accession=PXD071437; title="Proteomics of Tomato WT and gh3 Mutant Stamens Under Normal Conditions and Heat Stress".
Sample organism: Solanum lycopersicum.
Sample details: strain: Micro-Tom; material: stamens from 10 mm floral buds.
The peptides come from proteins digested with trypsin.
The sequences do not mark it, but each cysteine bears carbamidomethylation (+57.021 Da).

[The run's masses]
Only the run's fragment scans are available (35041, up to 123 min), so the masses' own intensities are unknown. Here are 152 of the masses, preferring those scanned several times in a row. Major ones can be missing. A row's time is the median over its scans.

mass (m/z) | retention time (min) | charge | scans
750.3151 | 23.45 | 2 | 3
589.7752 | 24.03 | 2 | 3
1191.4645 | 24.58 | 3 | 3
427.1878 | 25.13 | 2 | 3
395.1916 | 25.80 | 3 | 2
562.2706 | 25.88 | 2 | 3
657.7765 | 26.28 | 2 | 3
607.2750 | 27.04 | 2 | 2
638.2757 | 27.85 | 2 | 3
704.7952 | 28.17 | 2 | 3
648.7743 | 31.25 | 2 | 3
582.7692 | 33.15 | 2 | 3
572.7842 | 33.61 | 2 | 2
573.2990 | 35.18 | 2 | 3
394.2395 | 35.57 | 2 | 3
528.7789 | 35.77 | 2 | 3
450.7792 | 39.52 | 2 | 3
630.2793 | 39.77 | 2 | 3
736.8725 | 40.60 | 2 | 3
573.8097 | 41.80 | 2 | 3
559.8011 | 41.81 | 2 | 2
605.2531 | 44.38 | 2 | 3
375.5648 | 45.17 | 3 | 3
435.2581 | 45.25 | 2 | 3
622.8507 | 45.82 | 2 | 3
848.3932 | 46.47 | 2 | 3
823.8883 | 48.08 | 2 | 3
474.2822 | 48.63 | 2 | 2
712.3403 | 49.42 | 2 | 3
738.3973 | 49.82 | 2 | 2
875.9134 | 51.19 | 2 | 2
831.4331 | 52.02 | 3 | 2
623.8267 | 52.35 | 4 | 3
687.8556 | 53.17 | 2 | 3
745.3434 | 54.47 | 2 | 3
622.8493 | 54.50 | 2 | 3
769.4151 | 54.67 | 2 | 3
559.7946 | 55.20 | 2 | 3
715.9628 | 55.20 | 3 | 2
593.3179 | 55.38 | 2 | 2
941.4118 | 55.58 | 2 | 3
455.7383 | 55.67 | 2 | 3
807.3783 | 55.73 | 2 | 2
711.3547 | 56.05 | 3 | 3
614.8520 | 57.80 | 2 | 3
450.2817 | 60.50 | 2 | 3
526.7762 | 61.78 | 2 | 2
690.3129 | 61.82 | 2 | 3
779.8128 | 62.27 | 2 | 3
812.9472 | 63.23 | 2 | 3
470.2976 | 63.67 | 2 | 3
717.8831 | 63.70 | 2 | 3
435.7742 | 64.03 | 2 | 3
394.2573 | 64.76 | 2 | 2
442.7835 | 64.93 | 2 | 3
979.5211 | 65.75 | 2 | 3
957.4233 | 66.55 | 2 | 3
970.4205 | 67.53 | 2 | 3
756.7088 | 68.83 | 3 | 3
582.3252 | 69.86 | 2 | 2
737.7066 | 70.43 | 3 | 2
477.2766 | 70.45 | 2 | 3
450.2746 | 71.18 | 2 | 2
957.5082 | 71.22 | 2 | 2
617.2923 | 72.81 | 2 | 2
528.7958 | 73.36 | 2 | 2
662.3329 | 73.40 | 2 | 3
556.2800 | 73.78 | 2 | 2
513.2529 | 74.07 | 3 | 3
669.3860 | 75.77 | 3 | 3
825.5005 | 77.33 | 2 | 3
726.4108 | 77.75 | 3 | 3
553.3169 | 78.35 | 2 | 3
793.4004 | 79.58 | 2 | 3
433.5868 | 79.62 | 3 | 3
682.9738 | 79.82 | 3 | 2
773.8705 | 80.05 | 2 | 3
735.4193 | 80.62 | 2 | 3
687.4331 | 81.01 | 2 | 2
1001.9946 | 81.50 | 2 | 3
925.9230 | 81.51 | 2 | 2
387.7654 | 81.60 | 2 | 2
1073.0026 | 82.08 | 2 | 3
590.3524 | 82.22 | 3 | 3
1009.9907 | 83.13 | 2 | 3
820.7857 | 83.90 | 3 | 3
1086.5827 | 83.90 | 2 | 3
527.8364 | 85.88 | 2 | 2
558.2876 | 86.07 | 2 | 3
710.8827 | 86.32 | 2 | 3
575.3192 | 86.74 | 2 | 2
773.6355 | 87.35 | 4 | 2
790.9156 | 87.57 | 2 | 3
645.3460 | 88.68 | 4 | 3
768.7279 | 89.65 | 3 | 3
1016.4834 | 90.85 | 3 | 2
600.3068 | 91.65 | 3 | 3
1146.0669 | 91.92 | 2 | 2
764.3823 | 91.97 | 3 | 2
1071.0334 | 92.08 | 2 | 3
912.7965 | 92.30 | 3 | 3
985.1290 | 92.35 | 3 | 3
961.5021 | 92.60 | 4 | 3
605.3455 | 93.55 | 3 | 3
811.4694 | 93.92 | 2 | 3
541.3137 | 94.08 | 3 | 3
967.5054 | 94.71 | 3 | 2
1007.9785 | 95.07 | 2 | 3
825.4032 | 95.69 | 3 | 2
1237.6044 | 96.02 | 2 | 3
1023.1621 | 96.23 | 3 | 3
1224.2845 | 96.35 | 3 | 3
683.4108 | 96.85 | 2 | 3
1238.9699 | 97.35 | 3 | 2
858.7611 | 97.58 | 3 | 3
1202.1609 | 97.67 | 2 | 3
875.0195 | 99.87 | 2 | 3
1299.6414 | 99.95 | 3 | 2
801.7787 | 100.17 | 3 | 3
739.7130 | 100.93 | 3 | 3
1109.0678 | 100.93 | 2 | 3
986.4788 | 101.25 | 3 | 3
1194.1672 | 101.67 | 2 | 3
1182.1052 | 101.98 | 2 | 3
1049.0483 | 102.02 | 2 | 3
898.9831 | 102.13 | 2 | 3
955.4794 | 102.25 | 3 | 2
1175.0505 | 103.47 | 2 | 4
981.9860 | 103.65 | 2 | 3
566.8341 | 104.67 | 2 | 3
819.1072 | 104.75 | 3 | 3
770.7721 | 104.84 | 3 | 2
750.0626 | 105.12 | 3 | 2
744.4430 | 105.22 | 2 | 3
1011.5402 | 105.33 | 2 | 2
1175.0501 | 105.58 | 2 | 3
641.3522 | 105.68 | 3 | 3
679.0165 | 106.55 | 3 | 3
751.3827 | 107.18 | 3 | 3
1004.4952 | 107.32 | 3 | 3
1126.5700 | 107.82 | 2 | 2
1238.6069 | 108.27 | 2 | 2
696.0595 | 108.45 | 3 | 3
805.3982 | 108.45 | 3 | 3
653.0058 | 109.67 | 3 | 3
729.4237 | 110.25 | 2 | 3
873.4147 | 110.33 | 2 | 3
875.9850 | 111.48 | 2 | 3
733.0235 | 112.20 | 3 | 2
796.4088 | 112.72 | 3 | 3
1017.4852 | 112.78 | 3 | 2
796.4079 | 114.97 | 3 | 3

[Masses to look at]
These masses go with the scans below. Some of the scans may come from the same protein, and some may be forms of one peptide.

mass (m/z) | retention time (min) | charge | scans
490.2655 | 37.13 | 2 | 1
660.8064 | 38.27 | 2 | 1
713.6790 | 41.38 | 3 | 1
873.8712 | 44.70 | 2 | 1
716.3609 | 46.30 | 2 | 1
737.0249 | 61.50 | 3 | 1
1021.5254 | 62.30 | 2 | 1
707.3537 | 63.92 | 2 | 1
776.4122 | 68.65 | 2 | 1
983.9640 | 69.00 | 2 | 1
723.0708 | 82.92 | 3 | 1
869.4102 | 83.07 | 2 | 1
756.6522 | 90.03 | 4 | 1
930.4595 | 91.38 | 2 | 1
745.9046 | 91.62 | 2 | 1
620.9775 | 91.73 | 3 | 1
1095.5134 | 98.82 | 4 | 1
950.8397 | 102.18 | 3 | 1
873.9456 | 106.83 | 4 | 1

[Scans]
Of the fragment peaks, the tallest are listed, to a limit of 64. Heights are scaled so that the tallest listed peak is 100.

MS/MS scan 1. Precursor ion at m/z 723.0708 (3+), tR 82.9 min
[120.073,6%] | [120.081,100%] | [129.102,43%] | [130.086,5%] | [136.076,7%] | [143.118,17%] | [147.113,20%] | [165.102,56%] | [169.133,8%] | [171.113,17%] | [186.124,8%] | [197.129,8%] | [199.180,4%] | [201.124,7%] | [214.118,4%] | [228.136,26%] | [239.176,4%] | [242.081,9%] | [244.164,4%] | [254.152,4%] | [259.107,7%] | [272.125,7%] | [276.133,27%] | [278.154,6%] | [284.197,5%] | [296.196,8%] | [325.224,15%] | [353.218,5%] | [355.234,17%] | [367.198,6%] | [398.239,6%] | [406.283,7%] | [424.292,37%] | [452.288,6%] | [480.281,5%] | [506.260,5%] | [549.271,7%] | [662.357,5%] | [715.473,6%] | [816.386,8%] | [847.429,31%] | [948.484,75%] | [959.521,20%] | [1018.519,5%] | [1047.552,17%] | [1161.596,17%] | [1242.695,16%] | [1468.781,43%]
Top hit: FQPVKVPEPSVDETIQILK
ID confidence: 90%
From: ATP-dependent Clp protease ATP-binding subunit ClpA homolog CD4A, chloroplastic (CD4A, P31541)
Fragment assignments: 147.113 = y1+, 715.473 = y6+, 480.281 = y8++, 1242.695 = y11+, 1468.781 = y13+, 276.133 = b2+, 662.357 = b12++, 129.102 = y1-H2O+, 130.086 = y1-NH3+, 259.107 = b2-NH3+, 325.224 = int. PVK, 355.234 = int. IQI, 424.292 = int. PVKV, 120.081 = imm. F

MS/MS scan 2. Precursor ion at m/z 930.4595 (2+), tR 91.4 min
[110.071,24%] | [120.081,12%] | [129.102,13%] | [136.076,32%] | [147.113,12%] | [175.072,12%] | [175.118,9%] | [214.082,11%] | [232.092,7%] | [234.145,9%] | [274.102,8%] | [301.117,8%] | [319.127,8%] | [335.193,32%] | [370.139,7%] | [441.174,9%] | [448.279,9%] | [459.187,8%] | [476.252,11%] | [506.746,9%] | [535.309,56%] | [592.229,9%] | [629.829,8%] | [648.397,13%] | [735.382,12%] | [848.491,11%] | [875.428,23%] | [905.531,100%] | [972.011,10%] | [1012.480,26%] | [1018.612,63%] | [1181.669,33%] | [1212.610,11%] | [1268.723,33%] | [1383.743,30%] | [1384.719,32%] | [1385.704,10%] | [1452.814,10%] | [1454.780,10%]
Top hit: SSGSSADSYIGSLISLTSK
ID confidence: 90%
From: DFDF domain-containing protein (A0A3Q7GFR5)
Fragment assignments: 147.113 = y1+, 234.145 = y2+, 335.193 = y3+, 448.279 = y4+, 535.309 = y5+, 648.397 = y6+, 905.531 = y9+, 1018.612 = y10+, 1181.669 = y11+, 1268.723 = y12+, 1383.743 = y13+, 1454.780 = y14+, 175.072 = b2+, 232.092 = b3+, 319.127 = b4+, 592.229 = b7+, 129.102 = y1-H2O+, 214.082 = b3-H2O+, 301.117 = b4-H2O+, 459.187 = b6-H2O+, 274.102 = int. SAD, 136.076 = imm. Y

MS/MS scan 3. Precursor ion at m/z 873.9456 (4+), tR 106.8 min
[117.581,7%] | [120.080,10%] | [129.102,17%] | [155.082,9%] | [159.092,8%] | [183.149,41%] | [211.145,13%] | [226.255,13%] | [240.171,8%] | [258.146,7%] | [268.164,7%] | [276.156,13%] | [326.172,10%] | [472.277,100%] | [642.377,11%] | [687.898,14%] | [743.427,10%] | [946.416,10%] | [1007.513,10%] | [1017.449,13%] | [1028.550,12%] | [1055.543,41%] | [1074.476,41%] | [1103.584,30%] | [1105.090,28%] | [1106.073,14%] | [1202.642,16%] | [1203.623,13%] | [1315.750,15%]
Top hit: SKAESEAGDAAGPIVTEADIQHIVSSWTGIPVEK
ID confidence: 90%
From: ATP-dependent Clp protease ATP-binding subunit ClpA homolog CD4A, chloroplastic (CD4A, P31541)
Fragment assignments: 276.156 = y2+, 472.277 = y4+, 642.377 = y6+, 743.427 = y7+, 1103.584 = y10+, 1202.642 = y11+, 1315.750 = y12+, 1055.543 = y19++, 1105.090 = y20++, 946.416 = b10+, 1017.449 = b11+, 1074.476 = b12+, 129.102 = y1-H2O+, 258.146 = y2-H2O+, 155.082 = int. GP, 183.149 = int. PI-CO, 211.145 = int. PI, 268.164 = int. GPI, 326.172 = int. PVE, 159.092 = imm. W

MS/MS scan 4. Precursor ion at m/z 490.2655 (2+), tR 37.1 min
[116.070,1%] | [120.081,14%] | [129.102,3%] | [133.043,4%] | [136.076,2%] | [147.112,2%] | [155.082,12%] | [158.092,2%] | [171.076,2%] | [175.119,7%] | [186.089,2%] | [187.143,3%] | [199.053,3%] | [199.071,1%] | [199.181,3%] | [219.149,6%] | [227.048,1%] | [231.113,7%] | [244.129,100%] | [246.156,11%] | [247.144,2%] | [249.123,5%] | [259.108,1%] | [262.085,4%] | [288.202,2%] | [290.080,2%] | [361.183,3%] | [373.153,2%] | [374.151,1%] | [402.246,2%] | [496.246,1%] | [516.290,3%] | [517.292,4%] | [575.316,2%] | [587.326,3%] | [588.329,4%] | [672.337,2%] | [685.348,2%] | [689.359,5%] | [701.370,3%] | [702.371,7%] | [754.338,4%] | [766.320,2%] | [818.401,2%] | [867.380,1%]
Top hit: no confident match

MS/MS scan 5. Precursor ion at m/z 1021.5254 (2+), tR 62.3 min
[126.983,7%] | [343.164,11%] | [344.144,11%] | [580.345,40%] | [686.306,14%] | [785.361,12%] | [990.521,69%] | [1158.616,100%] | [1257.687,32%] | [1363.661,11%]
Top hit: DVEVDQVVPAPPSEPPAPAK
ID confidence: 90%
From: DFDF domain-containing protein (A0A3Q7GFR5)
Fragment assignments: 580.345 = y6+, 990.521 = y10+, 1158.616 = y12+, 1257.687 = y13+, 344.144 = b3+, 686.306 = b6+, 785.361 = b7+, 343.164 = int. VDQ

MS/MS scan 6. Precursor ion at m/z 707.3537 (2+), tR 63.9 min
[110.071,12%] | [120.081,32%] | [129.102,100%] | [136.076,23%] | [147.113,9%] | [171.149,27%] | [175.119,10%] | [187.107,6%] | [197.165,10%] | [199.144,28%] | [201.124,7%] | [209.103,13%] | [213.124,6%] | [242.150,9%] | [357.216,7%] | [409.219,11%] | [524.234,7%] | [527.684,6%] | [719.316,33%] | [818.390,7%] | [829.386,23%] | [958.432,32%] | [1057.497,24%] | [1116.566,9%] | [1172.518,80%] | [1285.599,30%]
Top hit: KIDVETFGDFSR
ID confidence: 99%
From: DFDF domain-containing protein (A0A3Q7GFR5)
Fragment assignments: 175.119 = y1+, 409.219 = y3+, 829.386 = y7+, 958.432 = y8+, 1057.497 = y9+, 1172.518 = y10+, 1285.599 = y11+, 357.216 = b3+, 120.081 = imm. F

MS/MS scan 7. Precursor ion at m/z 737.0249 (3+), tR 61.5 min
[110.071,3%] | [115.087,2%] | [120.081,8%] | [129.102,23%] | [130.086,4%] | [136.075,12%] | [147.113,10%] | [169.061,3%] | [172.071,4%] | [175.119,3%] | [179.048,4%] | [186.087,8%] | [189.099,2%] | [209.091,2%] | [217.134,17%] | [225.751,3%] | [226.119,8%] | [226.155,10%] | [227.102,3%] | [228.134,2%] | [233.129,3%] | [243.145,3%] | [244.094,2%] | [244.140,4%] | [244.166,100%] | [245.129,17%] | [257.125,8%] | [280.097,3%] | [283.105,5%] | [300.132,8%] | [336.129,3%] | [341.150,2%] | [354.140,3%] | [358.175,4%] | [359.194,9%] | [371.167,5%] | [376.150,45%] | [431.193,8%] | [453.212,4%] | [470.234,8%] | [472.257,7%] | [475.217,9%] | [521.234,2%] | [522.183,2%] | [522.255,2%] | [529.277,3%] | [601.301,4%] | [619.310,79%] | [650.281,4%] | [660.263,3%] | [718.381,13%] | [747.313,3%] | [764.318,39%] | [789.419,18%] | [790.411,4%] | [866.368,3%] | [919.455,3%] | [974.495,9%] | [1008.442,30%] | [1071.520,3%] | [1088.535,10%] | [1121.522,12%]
Top hit: NKDYGGEPFINGQAVPYDPK
ID confidence: 99%
From: BED-type domain-containing protein (A0A3Q7IAL8)
Fragment assignments: 147.113 = y1+, 244.166 = y2+, 359.194 = y3+, 522.255 = y4+, 619.310 = y5+, 718.381 = y6+, 789.419 = y7+, 974.495 = y9+, 1088.535 = y10+, 243.145 = b2+, 358.175 = b3+, 521.234 = b4+, 764.318 = b7+, 431.193 = b8++, 1008.442 = b9+, 1121.522 = b10+, 129.102 = y1-H2O+, 130.086 = y1-NH3+, 226.155 = y2-H2O+, 601.301 = y5-H2O+, 1071.520 = y10-NH3+, 226.119 = b2-NH3+, 341.150 = b3-NH3+, 172.071 = int. NG, 186.087 = int. GQ, 209.091 = int. EP-H2O, 217.134 = int. PF-CO, 227.102 = int. EP, 228.134 = int. IN, 244.094 = int. GGE, 245.129 = int. PF, 257.125 = int. GQA, 300.132 = int. NGQ, 371.167 = int. NGQA, 376.150 = int. PYD, 472.257 = int. PFIN, 475.217 = int. VPYD, 529.277 = int. PFING, 120.081 = imm. F, 136.075 = imm. Y

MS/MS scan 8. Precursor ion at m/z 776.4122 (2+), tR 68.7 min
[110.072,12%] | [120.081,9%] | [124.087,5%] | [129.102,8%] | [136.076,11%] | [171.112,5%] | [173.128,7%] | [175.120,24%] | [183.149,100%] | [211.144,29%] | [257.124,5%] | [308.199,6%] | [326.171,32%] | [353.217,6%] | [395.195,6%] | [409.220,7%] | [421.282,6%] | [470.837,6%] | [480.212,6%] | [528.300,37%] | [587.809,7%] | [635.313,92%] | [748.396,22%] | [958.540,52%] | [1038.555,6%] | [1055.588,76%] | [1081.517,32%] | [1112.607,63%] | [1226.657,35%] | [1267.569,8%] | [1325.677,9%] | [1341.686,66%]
Top hit: none found

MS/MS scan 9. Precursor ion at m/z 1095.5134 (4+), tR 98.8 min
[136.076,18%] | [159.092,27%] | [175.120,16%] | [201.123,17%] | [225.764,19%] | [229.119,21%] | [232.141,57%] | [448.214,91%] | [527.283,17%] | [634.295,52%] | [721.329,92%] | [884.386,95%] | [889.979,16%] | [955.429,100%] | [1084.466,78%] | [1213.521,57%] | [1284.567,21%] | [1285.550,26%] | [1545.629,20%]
Top hit: not identified

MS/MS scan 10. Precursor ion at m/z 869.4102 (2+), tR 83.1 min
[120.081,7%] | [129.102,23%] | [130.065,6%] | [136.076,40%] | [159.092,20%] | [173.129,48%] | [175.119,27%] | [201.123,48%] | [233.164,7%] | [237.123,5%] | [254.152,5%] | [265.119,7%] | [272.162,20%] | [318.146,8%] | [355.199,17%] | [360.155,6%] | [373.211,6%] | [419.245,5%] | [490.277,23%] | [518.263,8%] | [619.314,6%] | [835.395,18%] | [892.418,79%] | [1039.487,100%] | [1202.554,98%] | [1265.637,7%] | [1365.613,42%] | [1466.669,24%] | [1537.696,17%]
Top hit: SLATYYFGSEEAMIR
ID confidence: 99%
From: ATP-dependent Clp protease ATP-binding subunit ClpA homolog CD4A, chloroplastic (CD4A, P31541)
Fragment assignments: 175.119 = y1+, 419.245 = y3+, 490.277 = y4+, 619.314 = y5+, 835.395 = y7+, 892.418 = y8+, 1039.487 = y9+, 1202.554 = y10+, 1365.613 = y11+, 1466.669 = y12+, 1537.696 = y13+, 201.123 = b2+, 272.162 = b3+, 373.211 = b4+, 254.152 = b3-H2O+, 355.199 = b4-H2O+, 518.263 = b5-H2O+, 173.129 = a2+, 237.123 = int. TY-CO, 265.119 = int. TY, 120.081 = imm. F, 136.076 = imm. Y

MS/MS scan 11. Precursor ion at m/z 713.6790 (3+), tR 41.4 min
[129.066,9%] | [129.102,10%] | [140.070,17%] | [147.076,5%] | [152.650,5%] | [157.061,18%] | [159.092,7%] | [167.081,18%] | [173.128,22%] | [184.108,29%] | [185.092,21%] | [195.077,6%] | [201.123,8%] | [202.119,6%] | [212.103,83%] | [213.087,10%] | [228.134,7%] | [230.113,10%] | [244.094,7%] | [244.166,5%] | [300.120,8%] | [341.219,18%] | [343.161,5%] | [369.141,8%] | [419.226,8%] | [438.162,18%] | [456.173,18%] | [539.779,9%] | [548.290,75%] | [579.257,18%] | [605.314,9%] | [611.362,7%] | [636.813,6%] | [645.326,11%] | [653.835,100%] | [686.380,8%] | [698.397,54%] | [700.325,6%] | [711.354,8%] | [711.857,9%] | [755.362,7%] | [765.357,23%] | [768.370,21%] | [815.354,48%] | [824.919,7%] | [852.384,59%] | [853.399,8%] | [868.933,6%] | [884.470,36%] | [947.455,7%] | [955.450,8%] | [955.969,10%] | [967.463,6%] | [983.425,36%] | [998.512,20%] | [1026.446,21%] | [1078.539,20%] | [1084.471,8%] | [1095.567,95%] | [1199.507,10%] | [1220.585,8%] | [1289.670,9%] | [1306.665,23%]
Top hit: QTSSSLNDPNPNWSNRPPK
ID confidence: 99%
From: BED-type domain-containing protein (A0A3Q7IAL8)
Fragment assignments: 244.166 = y2+, 341.219 = y3+, 611.362 = y5+, 698.397 = y6+, 884.470 = y7+, 998.512 = y8+, 1095.567 = y9+, 548.290 = y9++, 605.314 = y10++, 1306.665 = y11+, 653.835 = y11++, 711.354 = y12++, 768.370 = y13++, 824.919 = y14++, 955.450 = y17++, 230.113 = b2+, 129.102 = y1-H2O+, 1078.539 = y9-NH3+, 539.779 = y9-NH3++, 645.326 = y11-NH3++, 212.103 = b2-H2O+, 213.087 = b2-NH3+, 300.120 = b3-NH3+, 700.325 = b7-H2O+, 815.354 = b8-H2O+, 1026.446 = b10-H2O+, 202.119 = a2+, 173.128 = int. SL-CO, 201.123 = int. SL, 228.134 = int. LN, 343.161 = int. LND, 755.362 = int. PNWSNR, 159.092 = imm. W, 711.857 = y12++ iso1

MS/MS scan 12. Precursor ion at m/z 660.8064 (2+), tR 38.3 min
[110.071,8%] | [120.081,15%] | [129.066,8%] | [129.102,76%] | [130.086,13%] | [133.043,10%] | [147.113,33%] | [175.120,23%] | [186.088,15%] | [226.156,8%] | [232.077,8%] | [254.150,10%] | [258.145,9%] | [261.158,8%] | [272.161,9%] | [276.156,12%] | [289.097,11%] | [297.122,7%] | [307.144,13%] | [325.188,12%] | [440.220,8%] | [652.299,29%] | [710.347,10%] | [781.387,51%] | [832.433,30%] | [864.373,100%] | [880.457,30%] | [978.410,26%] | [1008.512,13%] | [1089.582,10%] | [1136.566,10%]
Top hit: LGTANPDFNDEK
ID confidence: 99%
From: Hop-interacting protein THI007 (G8Z248)
Fragment assignments: 147.113 = y1+, 276.156 = y2+, 652.299 = y5+, 864.373 = y7+, 978.410 = y8+, 272.161 = b3+, 129.102 = y1-H2O+, 130.086 = y1-NH3+, 258.145 = y2-H2O+, 254.150 = b3-H2O+, 325.188 = b4-H2O+, 186.088 = int. AN, 120.081 = imm. F

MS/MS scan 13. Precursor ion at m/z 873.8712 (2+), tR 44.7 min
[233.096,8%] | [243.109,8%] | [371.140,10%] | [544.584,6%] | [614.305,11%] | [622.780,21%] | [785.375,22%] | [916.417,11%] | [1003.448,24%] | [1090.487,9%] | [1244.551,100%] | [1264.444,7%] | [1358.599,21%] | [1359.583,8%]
Top hit: EMQNPGSSMGGGPPNMR
ID confidence: 90%
From: BED-type domain-containing protein (A0A3Q7IAL8)
Fragment assignments: 614.305 = y5+, 785.375 = y8+, 916.417 = y9+, 1003.448 = y10+, 1090.487 = y11+, 1244.551 = y13+, 622.780 = y13++, 1358.599 = y14+, 371.140 = b3-H2O+, 233.096 = a2+, 243.109 = int. QN

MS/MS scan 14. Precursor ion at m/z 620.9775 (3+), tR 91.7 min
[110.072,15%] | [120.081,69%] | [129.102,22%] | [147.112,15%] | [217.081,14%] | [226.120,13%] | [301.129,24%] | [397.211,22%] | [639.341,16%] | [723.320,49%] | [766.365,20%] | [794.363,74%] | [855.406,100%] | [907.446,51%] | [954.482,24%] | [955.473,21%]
Top hit: HYFAFGALVSEELSYK
ID confidence: 99%
From: BED-type domain-containing protein (A0A3Q7IAL8)
Fragment assignments: 147.112 = y1+, 397.211 = y3+, 639.341 = y5+, 855.406 = y7+, 954.482 = y8+, 301.129 = b2+, 723.320 = b6+, 794.363 = b7+, 907.446 = b8+, 129.102 = y1-H2O+, 766.365 = a7+, 217.081 = int. SE, 110.072 = imm. H, 120.081 = imm. F

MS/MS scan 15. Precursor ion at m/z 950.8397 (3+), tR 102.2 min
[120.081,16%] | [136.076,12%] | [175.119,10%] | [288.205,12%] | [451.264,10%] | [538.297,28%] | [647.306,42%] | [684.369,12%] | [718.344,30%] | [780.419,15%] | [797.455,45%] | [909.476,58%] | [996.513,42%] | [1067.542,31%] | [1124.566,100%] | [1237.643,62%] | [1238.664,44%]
Top hit: VTQNIQIPLSYADAVIGASGSNISYIR
ID confidence: 90%
From: K Homology domain-containing protein (A0A3Q7H5M1)
Fragment assignments: 175.119 = y1+, 288.205 = y2+, 451.264 = y3+, 538.297 = y4+, 909.476 = y8+, 996.513 = y9+, 1067.542 = y10+, 1124.566 = y11+, 1237.643 = y12+, 684.369 = b6+, 797.455 = b7+, 780.419 = b7-NH3+, 647.306 = int. PLSYAD, 136.076 = imm. Y

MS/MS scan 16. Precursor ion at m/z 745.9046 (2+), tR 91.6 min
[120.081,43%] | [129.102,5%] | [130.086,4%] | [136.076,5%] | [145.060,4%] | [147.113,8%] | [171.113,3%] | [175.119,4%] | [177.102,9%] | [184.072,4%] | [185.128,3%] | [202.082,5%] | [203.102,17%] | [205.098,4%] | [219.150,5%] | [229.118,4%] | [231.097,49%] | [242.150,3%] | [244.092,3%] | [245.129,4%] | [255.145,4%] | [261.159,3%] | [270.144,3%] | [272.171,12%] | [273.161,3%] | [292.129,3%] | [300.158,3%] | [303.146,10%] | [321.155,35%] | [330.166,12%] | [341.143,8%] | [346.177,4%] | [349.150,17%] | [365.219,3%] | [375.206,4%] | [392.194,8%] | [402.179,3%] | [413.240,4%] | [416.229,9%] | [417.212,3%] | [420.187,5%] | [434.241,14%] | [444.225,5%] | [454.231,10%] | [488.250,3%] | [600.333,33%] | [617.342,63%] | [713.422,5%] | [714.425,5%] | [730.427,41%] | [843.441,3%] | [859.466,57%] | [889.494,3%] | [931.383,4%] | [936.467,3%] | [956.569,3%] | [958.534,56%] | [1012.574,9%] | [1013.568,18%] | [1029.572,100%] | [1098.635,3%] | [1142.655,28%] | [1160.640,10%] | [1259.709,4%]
Top hit: GSGFIAVEIPFTPR
ID confidence: 99%
From: ATP-dependent Clp protease ATP-binding subunit ClpA homolog CD4A, chloroplastic (CD4A, P31541)
Fragment assignments: 175.119 = y1+, 272.171 = y2+, 617.342 = y5+, 730.427 = y6+, 859.466 = y7+, 958.534 = y8+, 1029.572 = y9+, 1142.655 = y10+, 145.060 = b2+, 202.082 = b3+, 349.150 = b4+, 255.145 = y2-NH3+, 184.072 = b3-H2O+, 444.225 = b5-H2O+, 321.155 = a4+, 171.113 = int. AV, 177.102 = int. GF-CO, 185.128 = int. IA, 205.098 = int. GF, 229.118 = int. VE, 245.129 = int. PF, 261.159 = int. FI, 292.129 = int. SGF, 346.177 = int. PFT, 413.240 = int. IAVE, 120.081 = imm. F

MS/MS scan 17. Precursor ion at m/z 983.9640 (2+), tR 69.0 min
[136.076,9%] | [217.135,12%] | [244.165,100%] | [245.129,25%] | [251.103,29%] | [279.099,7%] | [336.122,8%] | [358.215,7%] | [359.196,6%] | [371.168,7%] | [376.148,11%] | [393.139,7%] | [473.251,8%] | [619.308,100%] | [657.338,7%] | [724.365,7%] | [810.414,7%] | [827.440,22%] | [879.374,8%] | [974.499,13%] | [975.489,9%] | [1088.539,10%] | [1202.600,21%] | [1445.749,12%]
Against scan 7, this peptide measures about 242.14 Da lighter. The peaks in common include that scan's y2+, y3+, y5+, y9+ and y10+. Shifted by that mass: scan 7's b4+ to 279.099 (b2+ here), b10+ to 879.374 (b8+ here).
Top hit: DYGGEPFINGQAVPYDPK
ID confidence: 99%
From: BED-type domain-containing protein (A0A3Q7IAL8)
Fragment assignments: 244.165 = y2+, 359.196 = y3+, 619.308 = y5+, 974.499 = y9+, 1088.539 = y10+, 1445.749 = y13+, 279.099 = b2+, 336.122 = b3+, 393.139 = b4+, 879.374 = b8+, 251.103 = a2+, 217.135 = int. PF-CO, 245.129 = int. PF, 358.215 = int. PFI, 371.168 = int. NGQA, 657.338 = int. PFINGQ, 136.076 = imm. Y

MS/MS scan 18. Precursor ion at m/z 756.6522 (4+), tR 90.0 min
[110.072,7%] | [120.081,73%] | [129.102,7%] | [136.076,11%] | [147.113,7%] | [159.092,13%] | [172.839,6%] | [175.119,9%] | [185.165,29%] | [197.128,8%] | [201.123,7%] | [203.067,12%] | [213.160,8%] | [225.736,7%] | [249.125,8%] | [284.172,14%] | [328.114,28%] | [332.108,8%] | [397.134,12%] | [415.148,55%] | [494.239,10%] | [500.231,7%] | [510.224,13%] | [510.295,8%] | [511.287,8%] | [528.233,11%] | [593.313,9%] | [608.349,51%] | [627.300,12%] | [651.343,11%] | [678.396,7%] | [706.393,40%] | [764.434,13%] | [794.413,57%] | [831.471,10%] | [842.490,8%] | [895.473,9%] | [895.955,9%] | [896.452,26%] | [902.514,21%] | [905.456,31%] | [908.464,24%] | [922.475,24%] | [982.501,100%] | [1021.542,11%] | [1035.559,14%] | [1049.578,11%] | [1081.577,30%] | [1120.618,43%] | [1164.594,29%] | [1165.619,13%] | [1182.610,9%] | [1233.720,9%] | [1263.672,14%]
Top hit: VLGGEHLPVFALPDDSIVEIQGEPAGVHK
ID confidence: 99%
From: K Homology domain-containing protein (A0A3Q7H5M1)
Fragment assignments: 147.113 = y1+, 284.172 = y2+, 608.349 = y6+, 794.413 = y8+, 922.475 = y9+, 1035.559 = y10+, 1164.594 = y11+, 1263.672 = y12+, 895.955 = y17++, 213.160 = b2+, 593.313 = b6+, 706.393 = b7+, 902.514 = b9+, 1049.578 = b10+, 1120.618 = b11+, 1233.720 = b12+, 129.102 = y1-H2O+, 905.456 = y9-NH3+, 185.165 = a2+, 678.396 = a7+, 197.128 = int. PV, 201.123 = int. SI, 203.067 = int. DS, 328.114 = int. PDD, 415.148 = int. PDDS, 528.233 = int. PDDSI, 627.300 = int. PDDSIV, 110.072 = imm. H, 120.081 = imm. F

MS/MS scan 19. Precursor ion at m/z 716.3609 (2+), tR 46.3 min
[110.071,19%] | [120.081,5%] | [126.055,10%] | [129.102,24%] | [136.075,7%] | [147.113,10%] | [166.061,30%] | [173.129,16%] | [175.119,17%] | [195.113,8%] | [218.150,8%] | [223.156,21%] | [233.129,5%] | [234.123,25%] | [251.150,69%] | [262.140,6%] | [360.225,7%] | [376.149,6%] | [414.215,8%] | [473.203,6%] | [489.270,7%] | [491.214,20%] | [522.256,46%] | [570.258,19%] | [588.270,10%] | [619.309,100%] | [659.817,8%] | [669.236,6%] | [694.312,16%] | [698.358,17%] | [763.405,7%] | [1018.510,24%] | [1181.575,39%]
Top hit: LHYTDEAIEAAAK
ID confidence: 99%
From: ATP-dependent Clp protease ATP-binding subunit ClpA homolog CD4A, chloroplastic (CD4A, P31541)
Fragment assignments: 147.113 = y1+, 218.150 = y2+, 360.225 = y4+, 489.270 = y5+, 1018.510 = y10+, 1181.575 = y11+, 659.817 = y12++, 251.150 = b2+, 414.215 = b3+, 129.102 = y1-H2O+, 223.156 = a2+, 110.071 = imm. H, 136.075 = imm. Y

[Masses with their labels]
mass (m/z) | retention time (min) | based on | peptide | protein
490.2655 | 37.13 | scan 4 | not assigned | -
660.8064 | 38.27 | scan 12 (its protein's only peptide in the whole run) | LGTANPDFNDEK | Hop-interacting protein THI007 (G8Z248) (rests on one peptide)
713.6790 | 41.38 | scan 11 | QTSSSLNDPNPNWSNRPPK | BED-type domain-containing protein (A0A3Q7IAL8)
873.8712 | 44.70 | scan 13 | EMQNPGSSMGGGPPNMR | BED-type domain-containing protein (A0A3Q7IAL8)
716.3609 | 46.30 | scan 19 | LHYTDEAIEAAAK | CD4A
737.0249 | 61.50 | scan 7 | NKDYGGEPFINGQAVPYDPK | BED-type domain-containing protein (A0A3Q7IAL8)
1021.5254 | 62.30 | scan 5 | DVEVDQVVPAPPSEPPAPAK | DFDF domain-containing protein (A0A3Q7GFR5)
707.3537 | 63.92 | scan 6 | KIDVETFGDFSR | DFDF domain-containing protein (A0A3Q7GFR5)
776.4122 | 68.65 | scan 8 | not assigned | -
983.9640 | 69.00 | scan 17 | DYGGEPFINGQAVPYDPK | BED-type domain-containing protein (A0A3Q7IAL8)
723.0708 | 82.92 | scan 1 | FQPVKVPEPSVDETIQILK | CD4A
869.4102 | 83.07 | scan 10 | SLATYYFGSEEAMIR | CD4A
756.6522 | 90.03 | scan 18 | VLGGEHLPVFALPDDSIVEIQGEPAGVHK | K Homology domain-containing protein (A0A3Q7H5M1)
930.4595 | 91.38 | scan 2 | SSGSSADSYIGSLISLTSK | DFDF domain-containing protein (A0A3Q7GFR5)
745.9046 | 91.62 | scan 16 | GSGFIAVEIPFTPR | CD4A
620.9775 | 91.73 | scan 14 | HYFAFGALVSEELSYK | BED-type domain-containing protein (A0A3Q7IAL8)
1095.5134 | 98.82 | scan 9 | not assigned | -
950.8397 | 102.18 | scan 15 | VTQNIQIPLSYADAVIGASGSNISYIR | K Homology domain-containing protein (A0A3Q7H5M1)
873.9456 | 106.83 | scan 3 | SKAESEAGDAAGPIVTEADIQHIVSSWTGIPVEK | CD4A

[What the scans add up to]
- Scans 1, 3, 10, 16 and 19: 5 peptides of ATP-dependent Clp protease ATP-binding subunit ClpA homolog CD4A, chloroplastic (CD4A, P31541). These scans cover residues 162-175, 428-446, 458-470, 558-591 and 658-672 of its 926 residues.
- Scans 2, 5 and 6: 3 peptides of DFDF domain-containing protein (A0A3Q7GFR5). These scans cover residues 10-28, 377-396 and 537-548 of its 566 residues.
- Scans 7, 11, 13, 14 and 17: 5 peptides of BED-type domain-containing protein (A0A3Q7IAL8). These scans cover residues 327-345, 403-418, 438-457 and 493-509 of its 629 residues.
- Scans 15 and 18: 2 peptides of K Homology domain-containing protein (A0A3Q7H5M1). These scans cover residues 78-106 and 225-251 of its 346 residues.